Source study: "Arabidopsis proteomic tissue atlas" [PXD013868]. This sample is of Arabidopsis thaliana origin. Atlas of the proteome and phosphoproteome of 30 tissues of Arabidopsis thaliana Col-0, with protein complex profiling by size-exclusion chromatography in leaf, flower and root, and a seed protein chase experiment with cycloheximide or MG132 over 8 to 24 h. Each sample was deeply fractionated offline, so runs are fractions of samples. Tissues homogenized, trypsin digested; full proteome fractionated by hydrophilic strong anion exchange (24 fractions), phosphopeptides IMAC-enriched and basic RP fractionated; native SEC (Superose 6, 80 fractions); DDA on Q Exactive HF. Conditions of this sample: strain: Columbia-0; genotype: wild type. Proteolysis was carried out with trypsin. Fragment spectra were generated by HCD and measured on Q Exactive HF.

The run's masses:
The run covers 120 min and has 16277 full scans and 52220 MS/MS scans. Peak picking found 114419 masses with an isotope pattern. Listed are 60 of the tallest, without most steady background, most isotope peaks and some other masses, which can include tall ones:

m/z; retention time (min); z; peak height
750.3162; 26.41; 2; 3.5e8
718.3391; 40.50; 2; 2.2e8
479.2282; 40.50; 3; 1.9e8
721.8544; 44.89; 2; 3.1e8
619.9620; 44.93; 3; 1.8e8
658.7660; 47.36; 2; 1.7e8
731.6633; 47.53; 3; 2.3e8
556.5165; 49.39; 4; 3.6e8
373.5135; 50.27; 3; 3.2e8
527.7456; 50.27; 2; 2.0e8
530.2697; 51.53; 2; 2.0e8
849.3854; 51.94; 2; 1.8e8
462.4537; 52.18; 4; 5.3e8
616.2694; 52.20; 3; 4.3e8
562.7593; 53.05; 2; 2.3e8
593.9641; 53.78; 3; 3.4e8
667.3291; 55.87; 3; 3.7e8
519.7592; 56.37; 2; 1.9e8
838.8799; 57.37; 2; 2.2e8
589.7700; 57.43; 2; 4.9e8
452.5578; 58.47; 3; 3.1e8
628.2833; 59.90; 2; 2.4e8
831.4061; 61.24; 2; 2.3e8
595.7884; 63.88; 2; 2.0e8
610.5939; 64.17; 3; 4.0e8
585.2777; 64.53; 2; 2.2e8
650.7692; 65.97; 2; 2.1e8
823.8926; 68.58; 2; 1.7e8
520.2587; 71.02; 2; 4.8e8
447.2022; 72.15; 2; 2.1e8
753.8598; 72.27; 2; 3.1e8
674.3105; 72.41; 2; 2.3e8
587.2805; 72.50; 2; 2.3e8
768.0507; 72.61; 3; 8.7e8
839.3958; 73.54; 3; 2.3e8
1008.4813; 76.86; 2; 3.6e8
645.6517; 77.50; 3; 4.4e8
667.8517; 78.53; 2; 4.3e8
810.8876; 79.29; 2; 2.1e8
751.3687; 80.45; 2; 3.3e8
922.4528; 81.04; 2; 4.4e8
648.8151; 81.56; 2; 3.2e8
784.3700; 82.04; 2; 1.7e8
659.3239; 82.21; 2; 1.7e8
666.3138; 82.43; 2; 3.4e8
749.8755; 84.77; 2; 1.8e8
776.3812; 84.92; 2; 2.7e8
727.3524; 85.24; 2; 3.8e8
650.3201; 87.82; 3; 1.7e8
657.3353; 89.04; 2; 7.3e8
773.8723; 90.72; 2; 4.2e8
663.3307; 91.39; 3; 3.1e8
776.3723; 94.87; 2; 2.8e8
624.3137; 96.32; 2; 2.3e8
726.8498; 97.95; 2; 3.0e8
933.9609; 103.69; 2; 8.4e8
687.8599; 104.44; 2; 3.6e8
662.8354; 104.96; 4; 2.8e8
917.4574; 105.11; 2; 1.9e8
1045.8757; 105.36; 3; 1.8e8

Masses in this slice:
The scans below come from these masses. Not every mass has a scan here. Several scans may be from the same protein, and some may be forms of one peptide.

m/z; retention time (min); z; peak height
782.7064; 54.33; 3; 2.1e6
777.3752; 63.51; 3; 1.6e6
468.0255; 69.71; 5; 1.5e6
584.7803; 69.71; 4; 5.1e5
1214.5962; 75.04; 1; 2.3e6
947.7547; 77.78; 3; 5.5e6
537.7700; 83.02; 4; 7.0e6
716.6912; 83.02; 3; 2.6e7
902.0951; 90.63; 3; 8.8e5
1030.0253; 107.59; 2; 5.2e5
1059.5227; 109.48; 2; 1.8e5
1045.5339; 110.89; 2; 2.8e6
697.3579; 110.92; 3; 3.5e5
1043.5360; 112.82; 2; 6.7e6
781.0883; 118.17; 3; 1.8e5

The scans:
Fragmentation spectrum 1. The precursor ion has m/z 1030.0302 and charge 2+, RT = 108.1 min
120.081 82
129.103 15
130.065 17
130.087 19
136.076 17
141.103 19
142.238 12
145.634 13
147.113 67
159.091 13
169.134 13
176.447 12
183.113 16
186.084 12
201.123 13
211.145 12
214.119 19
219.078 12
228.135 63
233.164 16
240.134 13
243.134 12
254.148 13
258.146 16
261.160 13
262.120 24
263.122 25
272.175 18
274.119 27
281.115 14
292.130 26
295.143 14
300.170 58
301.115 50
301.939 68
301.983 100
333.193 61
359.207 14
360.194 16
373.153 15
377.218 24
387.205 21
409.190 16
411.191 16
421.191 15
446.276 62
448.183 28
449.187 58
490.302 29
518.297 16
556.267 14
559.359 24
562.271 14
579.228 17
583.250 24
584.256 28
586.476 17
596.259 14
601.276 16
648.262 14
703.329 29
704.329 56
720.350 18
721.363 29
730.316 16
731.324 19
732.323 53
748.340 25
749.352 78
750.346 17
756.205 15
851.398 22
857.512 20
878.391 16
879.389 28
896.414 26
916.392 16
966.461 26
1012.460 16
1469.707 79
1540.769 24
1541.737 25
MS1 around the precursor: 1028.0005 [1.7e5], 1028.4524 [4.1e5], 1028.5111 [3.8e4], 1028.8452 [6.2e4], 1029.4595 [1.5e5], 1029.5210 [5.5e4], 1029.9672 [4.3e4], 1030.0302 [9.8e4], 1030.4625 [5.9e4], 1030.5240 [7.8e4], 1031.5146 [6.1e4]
Peak annotations: 147.113 (y1 +K) | 333.193 (y2 +W) | 446.276 (y3 +L) | 559.359 (y4 +I) | 1469.707 (y12) | 292.130 (b3 +FGS) | 518.297 (b5 +LL) | 129.103 (y1-H2O) | 130.087 (y1-NH3) | 274.119 (b3-H2O) | 387.205 (b4-H2O) | 490.302 (a5) | 240.134 (internal GSL-H2O) | 258.146 (internal GSL) | 301.115 (internal DGQ) | 120.081 (imm F) | 136.076 (imm Y) | 159.091 (imm W)
Putative peptide: FGSLLASC(+57.02)SYDGQIILWK picked at isotope +1
Estimated confidence: 90%
From: Protein transport protein SEC13 homolog A (SEC13A, Q9SRI1)

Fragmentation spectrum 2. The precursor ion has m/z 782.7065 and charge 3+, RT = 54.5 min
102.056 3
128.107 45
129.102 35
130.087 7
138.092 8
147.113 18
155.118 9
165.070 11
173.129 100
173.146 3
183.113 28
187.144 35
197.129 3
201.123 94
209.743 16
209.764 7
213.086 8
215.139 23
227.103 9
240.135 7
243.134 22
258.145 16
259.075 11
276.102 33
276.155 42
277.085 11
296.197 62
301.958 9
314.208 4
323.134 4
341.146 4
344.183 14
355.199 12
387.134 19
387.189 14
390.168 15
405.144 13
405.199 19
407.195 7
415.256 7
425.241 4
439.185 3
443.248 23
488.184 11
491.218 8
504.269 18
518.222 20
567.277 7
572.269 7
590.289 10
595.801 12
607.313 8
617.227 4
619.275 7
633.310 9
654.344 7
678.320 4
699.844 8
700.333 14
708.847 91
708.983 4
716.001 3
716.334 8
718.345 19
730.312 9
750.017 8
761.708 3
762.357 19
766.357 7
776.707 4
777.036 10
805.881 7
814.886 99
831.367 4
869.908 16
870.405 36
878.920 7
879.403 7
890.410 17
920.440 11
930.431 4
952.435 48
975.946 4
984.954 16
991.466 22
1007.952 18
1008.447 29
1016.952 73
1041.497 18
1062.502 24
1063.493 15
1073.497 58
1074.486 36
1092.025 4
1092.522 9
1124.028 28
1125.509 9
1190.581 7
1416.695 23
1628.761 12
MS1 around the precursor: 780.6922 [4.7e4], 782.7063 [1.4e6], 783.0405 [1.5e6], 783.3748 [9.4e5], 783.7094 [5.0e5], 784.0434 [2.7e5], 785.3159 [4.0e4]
Peak annotations: 147.113 (y1 +K) | 276.155 (y2 +E) | 405.199 (y3 +E) | 504.269 (y4 +V) | 633.310 (y5 +E) | 762.357 (y6 +E) | 890.410 (y7 +Q) | 991.466 (y8 +T) | 1062.502 (y9 +A) | 1190.581 (y10 +K) | 595.801 (y10 2+) | 1416.695 (y12 +PE) | 708.847 (y12 2+) | 766.357 (y13 2+ +D) | 1628.761 (y14 +P) | 814.886 (y14 2+) | 878.920 (y15 2+ +Q) | 952.435 (y16 2+ +M(+15.99)) | 1016.952 (y17 2+ +E) | 1073.497 (y18 2+ +I) | 716.001 (y18 3+) | 1124.028 (y19 2+ +T) | 201.123 (b2 +VT) | 314.208 (b3 +I) | 443.248 (b4 +E) | 590.289 (b5 +M(+15.99)) | 718.345 (b6 +Q) | 930.431 (b8 +PD) | 678.320 (b12 2+) | 129.102 (y1-H2O) | 130.087 (y1-NH3) | 258.145 (y2-H2O) | 387.189 (y3-H2O) | 699.844 (y12-H2O 2+) | 805.881 (y14-H2O 2+) | 869.908 (y15-H2O 2+) | 870.405 (y15-NH3 2+) | 920.440 (y16-CH4SO 2+) | 984.954 (y17-CH4SO 2+) | 1007.952 (y17-H2O 2+) | 1008.447 (y17-NH3 2+) | 1041.497 (y18-CH4SO 2+) | 1092.025 (y19-CH4SO 2+) | 183.113 (b2-H2O) | 296.197 (b3-H2O) | 425.241 (b4-H2O) | 572.269 (b5-H2O) | 654.344 (b6-CH4SO) | 700.333 (b6-H2O) | 1092.522 (b10-CH4SO) | 173.129 (a2) | 415.256 (a4) | 776.707 (parent-H2O 3+) | 777.036 (parent-NH3 3+) | 187.144 (internal TI-CO) | 197.129 (internal TI-H2O) | 213.086 (internal PD) | 215.139 (internal TI) | 227.103 (internal PE) | 243.134 (internal IE) | 259.075 (internal EM(+15.99)-H2O) | 276.102 (internal M(+15.99)Q) | 277.085 (internal EM(+15.99)) | 341.146 (internal QPD) | 344.183 (internal TIE) | 355.199 (internal PEK) | 387.134 (internal EM(+15.99)Q-H2O) | 390.168 (internal IEM(+15.99)) | 405.144 (internal EM(+15.99)Q) | 439.185 (internal PDPE) | 488.184 (internal M(+15.99)QPD) | 491.218 (internal TIEM(+15.99)) | 567.277 (internal PDPEK) | 102.056 (imm E) | 716.334 (y18 3+ isotope)
Putative peptide: VTIEM(+15.99)QPDPEKATQEEVEEK
Estimated confidence: 99%
From: Presequence protease 1, chloroplastic/mitochondrial (PREP1, Q9LJL3)

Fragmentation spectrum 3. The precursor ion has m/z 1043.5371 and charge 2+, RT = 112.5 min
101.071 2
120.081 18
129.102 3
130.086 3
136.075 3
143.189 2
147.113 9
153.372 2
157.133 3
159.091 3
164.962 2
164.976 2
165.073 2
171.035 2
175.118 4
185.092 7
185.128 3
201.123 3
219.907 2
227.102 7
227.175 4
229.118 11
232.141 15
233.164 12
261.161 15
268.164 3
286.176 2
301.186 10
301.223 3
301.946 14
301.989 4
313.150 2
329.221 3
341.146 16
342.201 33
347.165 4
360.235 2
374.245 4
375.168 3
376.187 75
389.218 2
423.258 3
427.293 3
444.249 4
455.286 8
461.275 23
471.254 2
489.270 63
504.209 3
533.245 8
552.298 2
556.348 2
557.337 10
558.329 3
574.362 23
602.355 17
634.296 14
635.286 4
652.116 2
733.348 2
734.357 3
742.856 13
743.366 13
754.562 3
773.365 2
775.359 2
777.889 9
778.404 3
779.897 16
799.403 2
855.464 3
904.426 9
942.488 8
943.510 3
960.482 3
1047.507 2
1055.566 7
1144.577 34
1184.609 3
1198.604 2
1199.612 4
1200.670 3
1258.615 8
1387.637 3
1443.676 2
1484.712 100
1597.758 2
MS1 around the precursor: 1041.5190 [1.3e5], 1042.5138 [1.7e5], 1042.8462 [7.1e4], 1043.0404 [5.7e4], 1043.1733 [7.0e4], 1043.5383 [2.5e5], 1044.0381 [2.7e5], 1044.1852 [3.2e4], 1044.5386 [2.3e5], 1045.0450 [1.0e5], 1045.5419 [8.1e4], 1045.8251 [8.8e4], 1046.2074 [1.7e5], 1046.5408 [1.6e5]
Peak annotations: 175.118 (y1 +R) | 232.141 (y2 +G) | 347.165 (y3 +D) | 533.245 (y4 +W) | 634.296 (y5 +T) | 733.348 (y6 +V) | 960.482 (y9 +GGL) | 1047.507 (y10 +S) | 1144.577 (y11 +P) | 1258.615 (y12 +N) | 1387.637 (y13 +E) | 1484.712 (y14 +P) | 742.856 (y14 2+) | 799.403 (y15 2+ +L) | 261.161 (b2 +FL) | 376.187 (b3 +D) | 489.270 (b4 +L) | 602.355 (b5 +L) | 942.488 (b8 +PEN) | 734.357 (y14-NH3 2+) | 471.254 (b4-H2O) | 233.164 (a2) | 461.275 (a4) | 574.362 (a5) | 185.092 (internal PS) | 201.123 (internal VT) | 227.102 (internal PE) | 227.175 (internal LL) | 229.118 (internal LD) | 341.146 (internal PEN) | 342.201 (internal LDL) | 455.286 (internal LDLL) | 120.081 (imm F) | 159.091 (imm W)
Putative peptide: FLDLLPENPSGGLVTWDGR
Estimated confidence: 99%
From: Presequence protease 1, chloroplastic/mitochondrial (PREP1, Q9LJL3)

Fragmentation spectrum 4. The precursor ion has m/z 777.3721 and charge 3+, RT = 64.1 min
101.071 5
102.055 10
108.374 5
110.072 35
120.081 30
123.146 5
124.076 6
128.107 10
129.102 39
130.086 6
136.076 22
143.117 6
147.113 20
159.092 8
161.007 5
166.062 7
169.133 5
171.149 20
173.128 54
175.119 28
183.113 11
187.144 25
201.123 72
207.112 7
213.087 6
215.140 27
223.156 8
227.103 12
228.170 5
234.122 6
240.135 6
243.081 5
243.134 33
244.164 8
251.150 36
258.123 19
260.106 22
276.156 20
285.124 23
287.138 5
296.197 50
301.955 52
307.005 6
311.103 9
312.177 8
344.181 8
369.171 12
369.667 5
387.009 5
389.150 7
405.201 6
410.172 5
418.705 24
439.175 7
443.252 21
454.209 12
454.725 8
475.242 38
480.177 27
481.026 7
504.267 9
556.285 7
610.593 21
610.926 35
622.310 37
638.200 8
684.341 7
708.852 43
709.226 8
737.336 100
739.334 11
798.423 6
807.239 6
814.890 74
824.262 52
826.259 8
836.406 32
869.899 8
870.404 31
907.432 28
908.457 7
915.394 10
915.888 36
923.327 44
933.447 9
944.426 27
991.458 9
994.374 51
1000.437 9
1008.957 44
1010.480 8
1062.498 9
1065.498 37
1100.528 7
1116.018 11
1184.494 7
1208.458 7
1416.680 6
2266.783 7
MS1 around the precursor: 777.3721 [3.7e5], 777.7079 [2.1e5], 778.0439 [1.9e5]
Against scan 2, this peptide measures about 16.00 Da lighter. Recurring here: that scan's y2, y3, y4, y8, y9, y12, y12 2+ and y14 2+. Shifted by that mass, divided by the ion's charge: scan 2's y16 2+ to 944.426, y17 2+ to 1008.957, y18 2+ to 1065.498, y19 2+ to 1116.018.
Peak annotations: 147.113 (y1 +K) | 276.156 (y2 +E) | 405.201 (y3 +E) | 504.267 (y4 +V) | 991.458 (y8) | 1062.498 (y9 +A) | 1416.680 (y12 +PEK) | 708.852 (y12 2+) | 814.890 (y14 2+ +PD) | 944.426 (y16 2+ +MQ) | 1008.957 (y17 2+ +E) | 1065.498 (y18 2+ +I) | 1116.018 (y19 2+ +T) | 201.123 (b2 +VT) | 443.252 (b4 +IE) | 129.102 (y1-H2O) | 130.086 (y1-NH3) | 869.899 (y15-H2O 2+) | 870.404 (y15-NH3 2+) | 1000.437 (y17-NH3 2+) | 183.113 (b2-H2O) | 296.197 (b3-H2O) | 556.285 (b5-H2O) | 684.341 (b6-H2O) | 173.128 (a2) | 344.181 (internal TIE) | 389.150 (internal EMQ) | 101.071 (imm Q) | 102.055 (imm E)
Putative peptide: VTIEMQPDPEKATQEEVEEK
Estimated confidence: 99%
From: Presequence protease 1, chloroplastic/mitochondrial (PREP1, Q9LJL3)

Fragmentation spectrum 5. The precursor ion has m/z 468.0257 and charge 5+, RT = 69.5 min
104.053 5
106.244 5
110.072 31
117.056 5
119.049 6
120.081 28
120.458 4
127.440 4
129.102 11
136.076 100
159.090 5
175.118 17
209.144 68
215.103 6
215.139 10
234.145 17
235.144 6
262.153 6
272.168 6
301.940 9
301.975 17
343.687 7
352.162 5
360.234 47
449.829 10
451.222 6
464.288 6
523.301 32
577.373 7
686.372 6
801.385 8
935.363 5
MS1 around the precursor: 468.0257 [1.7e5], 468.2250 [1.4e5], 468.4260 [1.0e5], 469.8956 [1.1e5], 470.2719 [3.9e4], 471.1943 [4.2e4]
Peak annotations: 175.118 (y1 +R) | 360.234 (y3 +GK) | 523.301 (y4 +Y) | 262.153 (y4 2+) | 686.372 (y5 +Y) | 343.687 (y5 2+) | 801.385 (y6 +D) | 215.139 (a2) | 215.103 (internal DV) | 352.162 (internal HDV) | 104.053 (imm M) | 110.072 (imm H) | 136.076 (imm Y)
Putative peptide: IETGHSDTIHDVVMDYYGKR
Estimated confidence: 90%
From: Protein transport protein SEC13 homolog A (SEC13A, Q9SRI1)

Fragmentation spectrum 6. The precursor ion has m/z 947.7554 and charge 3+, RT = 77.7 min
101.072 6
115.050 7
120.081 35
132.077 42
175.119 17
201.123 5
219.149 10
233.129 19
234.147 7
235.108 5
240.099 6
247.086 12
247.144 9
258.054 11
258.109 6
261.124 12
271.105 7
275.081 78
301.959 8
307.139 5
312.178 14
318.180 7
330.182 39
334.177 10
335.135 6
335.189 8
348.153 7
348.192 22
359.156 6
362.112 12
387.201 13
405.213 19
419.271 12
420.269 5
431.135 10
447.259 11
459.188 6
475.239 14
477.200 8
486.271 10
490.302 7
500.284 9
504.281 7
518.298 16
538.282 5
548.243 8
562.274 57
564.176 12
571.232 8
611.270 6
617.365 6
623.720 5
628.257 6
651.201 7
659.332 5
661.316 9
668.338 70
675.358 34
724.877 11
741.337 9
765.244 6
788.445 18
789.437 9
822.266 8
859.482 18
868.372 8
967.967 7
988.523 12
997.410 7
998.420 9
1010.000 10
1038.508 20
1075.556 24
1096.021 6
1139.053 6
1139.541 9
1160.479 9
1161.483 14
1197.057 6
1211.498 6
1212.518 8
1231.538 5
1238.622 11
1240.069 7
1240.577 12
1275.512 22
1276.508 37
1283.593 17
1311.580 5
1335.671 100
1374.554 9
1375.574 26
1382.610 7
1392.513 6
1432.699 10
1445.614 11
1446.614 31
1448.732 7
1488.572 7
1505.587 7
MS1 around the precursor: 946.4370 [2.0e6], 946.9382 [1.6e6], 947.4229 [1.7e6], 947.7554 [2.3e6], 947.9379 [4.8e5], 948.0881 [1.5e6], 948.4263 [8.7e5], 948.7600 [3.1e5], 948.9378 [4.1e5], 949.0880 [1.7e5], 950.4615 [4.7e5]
Peak annotations: 175.119 (y1 +R) | 312.178 (y2 +H) | 475.239 (y3 +Y) | 562.274 (y4 +S) | 675.358 (y5 +I) | 788.445 (y6 +L) | 859.482 (y7 +A) | 988.523 (y8 +E) | 1075.556 (y9 +S) | 538.282 (y9 2+) | 1238.622 (y10 +Y) | 1335.671 (y11 +P) | 668.338 (y11 2+) | 1448.732 (y12 +L) | 724.877 (y12 2+) | 1010.000 (y17 2+) | 1038.508 (y18 2+ +G) | 1139.053 (y20 2+ +SN) | 1240.069 (y22 2+ +SD) | 1283.593 (y23 2+ +S) | 275.081 (b2 +NC(+57.02)) | 362.112 (b3 +S) | 564.176 (b5 +SD) | 651.201 (b6 +S) | 765.244 (b7 +N) | 822.266 (b8 +G) | 1392.513 (b13) | 1505.587 (b14 +L) | 659.332 (y11-H2O 2+) | 258.054 (b2-NH3) | 431.135 (b4-H2O) | 1488.572 (b14-NH3) | 247.086 (a2) | 201.123 (internal IS) | 233.129 (internal PY-CO) | 240.099 (internal EQ-H2O) | 258.109 (internal EQ) | 261.124 (internal PY) | 348.153 (internal PYS) | 359.156 (internal TEQ) | 477.200 (internal PYSE) | 571.232 (internal PDTEQ) | 661.316 (internal PYSEAL) | 101.072 (imm Q) | 1240.577 (y22 2+ isotope)
Putative peptide: NC(+57.02)SSDSNGPDTEQLPYSEALISYHR picked at isotope +1
Estimated confidence: 98%
From: E3 ubiquitin-protein ligase UPL1 (UPL1, Q8GY23)

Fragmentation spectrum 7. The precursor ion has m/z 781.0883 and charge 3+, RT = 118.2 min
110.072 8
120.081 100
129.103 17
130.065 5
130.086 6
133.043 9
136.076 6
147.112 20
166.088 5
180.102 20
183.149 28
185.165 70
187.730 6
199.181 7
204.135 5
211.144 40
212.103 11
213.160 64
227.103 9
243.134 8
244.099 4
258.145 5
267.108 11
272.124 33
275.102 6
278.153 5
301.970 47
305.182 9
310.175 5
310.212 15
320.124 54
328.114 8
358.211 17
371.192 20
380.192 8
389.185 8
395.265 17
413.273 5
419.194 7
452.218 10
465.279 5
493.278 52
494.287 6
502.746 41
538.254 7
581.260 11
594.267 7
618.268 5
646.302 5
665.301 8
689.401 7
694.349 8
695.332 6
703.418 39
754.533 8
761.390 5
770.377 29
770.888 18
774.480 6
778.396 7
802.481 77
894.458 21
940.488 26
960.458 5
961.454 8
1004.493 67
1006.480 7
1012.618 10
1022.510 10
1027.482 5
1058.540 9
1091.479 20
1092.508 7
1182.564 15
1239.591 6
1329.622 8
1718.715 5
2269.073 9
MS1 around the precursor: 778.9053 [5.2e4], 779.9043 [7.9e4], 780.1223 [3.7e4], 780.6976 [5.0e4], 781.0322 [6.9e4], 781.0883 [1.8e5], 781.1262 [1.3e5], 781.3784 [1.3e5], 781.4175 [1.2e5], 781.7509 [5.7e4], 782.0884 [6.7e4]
Peak annotations: 147.112 (y1 +K) | 305.182 (y3 +GT) | 452.218 (y4 +M(+15.99)) | 581.260 (y5 +E) | 694.349 (y6 +L) | 894.458 (y8 +SL) | 1022.510 (y9 +Q) | 1182.564 (y10 +C(+57.02)) | 1329.622 (y11 +F) | 665.301 (y11 2+) | 770.377 (y13 2+ +PL) | 267.108 (b2 +HE) | 380.192 (b3 +L) | 493.278 (b4 +L) | 703.418 (b6 +PL) | 802.481 (b7 +V) | 1012.618 (b9 +PL) | 129.103 (y1-H2O) | 130.086 (y1-NH3) | 1004.493 (y9-H2O) | 465.279 (a4) | 183.149 (internal LP-CO) | 185.165 (internal LV-CO) | 211.144 (internal LP) | 213.160 (internal LV) | 243.134 (internal EL) | 310.212 (internal PLV) | 358.211 (internal PLF) | 646.302 (internal PLFC(+57.02)Q) | 110.072 (imm H) | 120.081 (imm F) | 133.043 (imm C(cam))
Putative peptide: HELLPLVPLFC(+57.02)QSLLEM(+15.99)GTK
Estimated confidence: 90%
From: Presequence protease 1, chloroplastic/mitochondrial (PREP1, Q9LJL3)

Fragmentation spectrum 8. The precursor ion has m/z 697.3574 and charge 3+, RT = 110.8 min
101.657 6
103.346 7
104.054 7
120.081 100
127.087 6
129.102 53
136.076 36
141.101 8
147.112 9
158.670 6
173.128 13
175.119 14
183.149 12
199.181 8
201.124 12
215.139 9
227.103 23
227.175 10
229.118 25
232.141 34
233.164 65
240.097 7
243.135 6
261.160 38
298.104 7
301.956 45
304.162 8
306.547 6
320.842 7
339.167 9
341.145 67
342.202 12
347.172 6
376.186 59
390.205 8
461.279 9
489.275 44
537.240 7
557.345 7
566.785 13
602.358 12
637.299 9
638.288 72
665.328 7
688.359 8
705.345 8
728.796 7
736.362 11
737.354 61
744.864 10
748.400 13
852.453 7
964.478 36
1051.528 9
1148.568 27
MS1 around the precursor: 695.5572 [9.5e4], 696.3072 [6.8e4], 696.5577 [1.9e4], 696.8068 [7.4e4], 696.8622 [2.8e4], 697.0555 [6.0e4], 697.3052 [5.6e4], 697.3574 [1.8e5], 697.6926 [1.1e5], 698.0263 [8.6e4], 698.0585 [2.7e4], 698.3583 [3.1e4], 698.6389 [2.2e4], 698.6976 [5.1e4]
Against scan 3, the neutral mass is about 3.99 Da heavier. The peaks in common include that scan's b2, b3, b4, b5, y1, y2 and y3. Moved by the same mass: that scan's y4 to 537.240, y5 to 638.288, y6 to 737.354, y9 to 964.478, y11 to 1148.568.
Peak annotations: 175.119 (y1 +R) | 232.141 (y2 +G) | 347.172 (y3 +D) | 537.240 (y4 +W(+3.99)) | 638.288 (y5 +T) | 737.354 (y6 +V) | 964.478 (y9 +GGL) | 1051.528 (y10 +S) | 1148.568 (y11 +P) | 744.864 (y14 2+ +PEN) | 261.160 (b2 +FL) | 376.186 (b3 +D) | 489.275 (b4 +L) | 602.358 (b5 +L) | 233.164 (a2) | 461.279 (a4) | 173.128 (internal VT-CO) | 199.181 (internal LL-CO) | 201.124 (internal VT) | 227.103 (internal PE) | 227.175 (internal LL) | 229.118 (internal LD) | 341.145 (internal PEN) | 342.202 (internal LDL) | 120.081 (imm F)
Putative peptide: FLDLLPENPSGGLVTW(+3.99)DGR
Estimated confidence: 90%
From: Presequence protease 1, chloroplastic/mitochondrial (PREP1, Q9LJL3)

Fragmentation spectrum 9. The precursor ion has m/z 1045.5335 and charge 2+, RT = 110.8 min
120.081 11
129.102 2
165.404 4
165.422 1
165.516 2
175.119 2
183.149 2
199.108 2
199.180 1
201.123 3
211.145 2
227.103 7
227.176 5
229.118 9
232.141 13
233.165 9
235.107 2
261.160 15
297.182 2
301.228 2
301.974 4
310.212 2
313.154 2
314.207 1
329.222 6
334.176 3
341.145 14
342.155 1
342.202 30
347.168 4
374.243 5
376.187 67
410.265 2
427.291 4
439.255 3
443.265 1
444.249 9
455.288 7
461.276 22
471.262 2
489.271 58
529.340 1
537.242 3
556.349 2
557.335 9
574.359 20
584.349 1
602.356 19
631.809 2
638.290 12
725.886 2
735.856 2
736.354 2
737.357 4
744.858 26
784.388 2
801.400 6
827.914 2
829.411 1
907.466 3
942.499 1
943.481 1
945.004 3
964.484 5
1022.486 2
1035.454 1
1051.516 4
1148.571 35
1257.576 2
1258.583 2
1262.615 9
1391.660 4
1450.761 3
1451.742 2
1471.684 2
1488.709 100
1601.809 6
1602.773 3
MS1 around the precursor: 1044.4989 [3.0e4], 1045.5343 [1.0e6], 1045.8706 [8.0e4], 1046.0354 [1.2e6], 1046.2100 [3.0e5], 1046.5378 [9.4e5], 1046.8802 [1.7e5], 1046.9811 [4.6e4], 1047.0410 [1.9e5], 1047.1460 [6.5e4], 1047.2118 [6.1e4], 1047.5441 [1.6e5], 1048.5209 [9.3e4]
Same neutral mass as scan 8, at another charge and at about the same time. The peaks in common include scan 8's y3, y4, y5, y6, y9, y10, y11 and y14 2+.
Peak annotations: 175.119 (y1 +R) | 232.141 (y2 +G) | 347.168 (y3 +D) | 537.242 (y4 +W(+3.99)) | 638.290 (y5 +T) | 737.357 (y6 +V) | 907.466 (y8 +GL) | 964.484 (y9 +G) | 1051.516 (y10 +S) | 1148.571 (y11 +P) | 1262.615 (y12 +N) | 631.809 (y12 2+) | 1391.660 (y13 +E) | 1488.709 (y14 +P) | 744.858 (y14 2+) | 801.400 (y15 2+ +L) | 261.160 (b2 +FL) | 376.187 (b3 +D) | 489.271 (b4 +L) | 602.356 (b5 +L) | 942.499 (b8 +PEN) | 1471.684 (y14-NH3) | 735.856 (y14-H2O 2+) | 471.262 (b4-H2O) | 584.349 (b5-H2O) | 233.165 (a2) | 461.276 (a4) | 574.359 (a5) | 183.149 (internal LP-CO) | 199.108 (internal PE-CO) | 199.180 (internal LL-CO) | 201.123 (internal VT) | 211.145 (internal LP) | 227.103 (internal PE) | 227.176 (internal LL) | 229.118 (internal LD) | 314.207 (internal LVT) | 341.145 (internal PEN) | 342.202 (internal LDL) | 439.255 (internal DLLP) | 455.288 (internal LDLL) | 120.081 (imm F) | 736.354 (y14-H2O 2+ isotope)
Putative peptide: FLDLLPENPSGGLVTW(+3.99)DGR
Estimated confidence: 90%
From: Presequence protease 1, chloroplastic/mitochondrial (PREP1, Q9LJL3)

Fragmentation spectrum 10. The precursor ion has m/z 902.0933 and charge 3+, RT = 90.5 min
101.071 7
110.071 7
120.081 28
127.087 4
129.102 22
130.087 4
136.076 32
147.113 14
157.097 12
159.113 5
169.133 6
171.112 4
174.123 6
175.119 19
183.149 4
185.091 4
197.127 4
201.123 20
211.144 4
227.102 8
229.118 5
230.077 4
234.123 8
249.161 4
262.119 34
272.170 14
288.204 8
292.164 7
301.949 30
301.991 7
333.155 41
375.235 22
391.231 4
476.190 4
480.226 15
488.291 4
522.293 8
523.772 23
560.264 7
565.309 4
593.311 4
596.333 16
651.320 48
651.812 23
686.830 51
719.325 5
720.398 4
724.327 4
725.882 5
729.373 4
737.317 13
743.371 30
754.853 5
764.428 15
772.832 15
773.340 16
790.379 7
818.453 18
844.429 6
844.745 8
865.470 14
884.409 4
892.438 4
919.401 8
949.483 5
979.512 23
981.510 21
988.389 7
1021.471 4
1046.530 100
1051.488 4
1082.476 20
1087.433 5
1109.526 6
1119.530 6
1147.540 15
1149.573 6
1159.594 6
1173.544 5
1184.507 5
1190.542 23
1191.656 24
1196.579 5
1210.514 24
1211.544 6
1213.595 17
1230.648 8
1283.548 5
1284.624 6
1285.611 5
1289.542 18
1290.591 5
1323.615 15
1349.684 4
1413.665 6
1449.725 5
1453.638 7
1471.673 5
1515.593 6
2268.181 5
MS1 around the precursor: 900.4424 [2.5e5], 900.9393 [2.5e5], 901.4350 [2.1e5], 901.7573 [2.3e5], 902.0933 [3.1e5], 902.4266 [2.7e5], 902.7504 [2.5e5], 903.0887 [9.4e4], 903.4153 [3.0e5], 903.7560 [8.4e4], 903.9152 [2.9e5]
Peak annotations: 175.119 (y1 +R) | 288.204 (y2 +L) | 375.235 (y3 +S) | 522.293 (y4 +F) | 764.428 (y6 +IE) | 865.470 (y7 +T) | 979.512 (y8 +N) | 1213.595 (y10 +SM(+15.99)) | 1284.624 (y11 +A) | 1413.665 (y12 +E) | 1190.542 (b11) | 919.401 (b17 2+) | 1109.526 (y9-NH3) | 1196.579 (y10-NH3) | 1471.673 (b14-H2O) | 1082.476 (b20-NH3 2+) | 120.081 (imm F)
Putative peptide: KLAEEGFDNDAVEASM(+15.99)NTIEFSLR picked at isotope +2
Estimated confidence: 90%
From: Presequence protease 1, chloroplastic/mitochondrial (PREP1, Q9LJL3)

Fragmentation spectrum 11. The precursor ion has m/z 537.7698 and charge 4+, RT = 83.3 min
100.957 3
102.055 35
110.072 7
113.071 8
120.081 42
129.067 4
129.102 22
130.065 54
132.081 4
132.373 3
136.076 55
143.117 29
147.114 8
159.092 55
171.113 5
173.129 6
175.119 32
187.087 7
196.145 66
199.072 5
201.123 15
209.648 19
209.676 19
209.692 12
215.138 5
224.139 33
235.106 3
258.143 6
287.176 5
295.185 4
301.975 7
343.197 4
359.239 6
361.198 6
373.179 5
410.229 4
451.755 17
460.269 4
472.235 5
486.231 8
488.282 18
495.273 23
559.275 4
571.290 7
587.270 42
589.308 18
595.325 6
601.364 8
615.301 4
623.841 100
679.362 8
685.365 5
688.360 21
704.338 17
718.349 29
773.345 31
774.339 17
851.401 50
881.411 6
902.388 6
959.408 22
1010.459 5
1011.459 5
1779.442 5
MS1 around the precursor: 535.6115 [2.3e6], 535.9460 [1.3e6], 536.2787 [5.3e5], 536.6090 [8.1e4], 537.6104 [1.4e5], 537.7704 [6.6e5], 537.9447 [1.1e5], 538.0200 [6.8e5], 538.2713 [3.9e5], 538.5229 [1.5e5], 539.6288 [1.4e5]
Peak annotations: 175.119 (y1 +R) | 287.176 (y4 2+ +EIR) | 451.755 (y7 2+ +SLE) | 495.273 (y8 2+ +S) | 595.325 (y10 2+ +IS) | 623.841 (y11 2+ +G) | 688.360 (y12 2+ +E) | 343.197 (b3 +KVD) | 472.235 (b4 +E) | 587.270 (b5 +D) | 773.345 (b6 +W) | 902.388 (b7 +E) | 959.408 (b8 +G) | 685.365 (y5-NH3) | 679.362 (y12-H2O 2+) | 559.275 (a5) | 258.143 (internal GIS) | 486.231 (internal WEGI) | 102.055 (imm E) | 159.092 (imm W)
Putative peptide: KVDEDWEGISSSLEEIRR
Estimated confidence: 99%
From: Presequence protease 1, chloroplastic/mitochondrial (PREP1, Q9LJL3)

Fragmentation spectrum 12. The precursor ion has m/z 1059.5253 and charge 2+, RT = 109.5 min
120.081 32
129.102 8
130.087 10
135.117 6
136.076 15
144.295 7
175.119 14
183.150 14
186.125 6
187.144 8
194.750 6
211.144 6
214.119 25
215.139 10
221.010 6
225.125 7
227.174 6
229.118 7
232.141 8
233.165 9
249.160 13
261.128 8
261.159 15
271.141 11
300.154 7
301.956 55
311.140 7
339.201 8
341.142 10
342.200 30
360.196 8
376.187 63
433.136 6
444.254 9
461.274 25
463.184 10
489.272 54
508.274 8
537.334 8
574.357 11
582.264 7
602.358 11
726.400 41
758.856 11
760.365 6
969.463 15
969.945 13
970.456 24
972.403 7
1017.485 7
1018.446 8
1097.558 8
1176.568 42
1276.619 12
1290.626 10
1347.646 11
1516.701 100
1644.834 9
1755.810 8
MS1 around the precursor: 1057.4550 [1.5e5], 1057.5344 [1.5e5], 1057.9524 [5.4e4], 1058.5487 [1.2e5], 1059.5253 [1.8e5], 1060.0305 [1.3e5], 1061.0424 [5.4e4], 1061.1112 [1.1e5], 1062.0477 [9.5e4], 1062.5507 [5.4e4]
Peak annotations: 175.119 (y1 +R) | 232.141 (y2 +G) | 1176.568 (y11) | 1516.701 (y14 +PEN) | 758.856 (y14 2+) | 261.159 (b2 +FL) | 376.187 (b3 +D) | 489.272 (b4 +L) | 602.358 (b5 +L) | 233.165 (a2) | 461.274 (a4) | 574.357 (a5) | 342.200 (internal LDL) | 120.081 (imm F)
Putative peptide: FLDLLPENPSGGLVTW(+31.99)DGR
Estimated confidence: 35%
Alternatives: none of these - 65%
From: Presequence protease 1, chloroplastic/mitochondrial (PREP1, Q9LJL3), if the peptide is right

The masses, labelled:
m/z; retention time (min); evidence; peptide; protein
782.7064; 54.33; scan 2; VTIEM(+15.99)QPDPEKATQEEVEEK; PREP1
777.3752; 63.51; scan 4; VTIEMQPDPEKATQEEVEEK; PREP1
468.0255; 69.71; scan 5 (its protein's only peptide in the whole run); IETGHSDTIHDVVMDYYGKR; SEC13A (rests on one peptide)
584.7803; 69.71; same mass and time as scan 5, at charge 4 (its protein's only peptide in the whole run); IETGHSDTIHDVVMDYYGKR; SEC13A (rests on one peptide)
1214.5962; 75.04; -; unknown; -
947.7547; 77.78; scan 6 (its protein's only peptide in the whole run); NC(+57.02)SSDSNGPDTEQLPYSEALISYHR picked at isotope +1; UPL1 (rests on one peptide)
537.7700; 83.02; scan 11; KVDEDWEGISSSLEEIRR; PREP1
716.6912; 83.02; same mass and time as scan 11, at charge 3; KVDEDWEGISSSLEEIRR; PREP1
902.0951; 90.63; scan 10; KLAEEGFDNDAVEASM(+15.99)NTIEFSLR picked at isotope +2; PREP1
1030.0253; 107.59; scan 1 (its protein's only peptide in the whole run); FGSLLASC(+57.02)SYDGQIILWK picked at isotope +1; SEC13A (rests on one peptide)
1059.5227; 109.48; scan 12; FLDLLPENPSGGLVTW(+31.99)DGR (only a guess); PREP1, if the peptide is right
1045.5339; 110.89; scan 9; FLDLLPENPSGGLVTW(+3.99)DGR; PREP1
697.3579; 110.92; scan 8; FLDLLPENPSGGLVTW(+3.99)DGR; PREP1
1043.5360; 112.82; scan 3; FLDLLPENPSGGLVTWDGR; PREP1
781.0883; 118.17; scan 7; HELLPLVPLFC(+57.02)QSLLEM(+15.99)GTK; PREP1

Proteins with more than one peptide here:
- Scans 1 and 5: 2 peptides of Protein transport protein SEC13 homolog A (SEC13A, Q9SRI1). These scans cover residues 6-25 and 69-86 of its 302 residues.
- Scans 2, 3, 4, 7, 8, 9, 10 and 11: 5 peptides of Presequence protease 1, chloroplastic/mitochondrial (PREP1, Q9LJL3). These scans cover residues 471-494, 562-581, 673-692, 818-835 and 864-882 of its 1080 residues. Scan 12 may belong here too.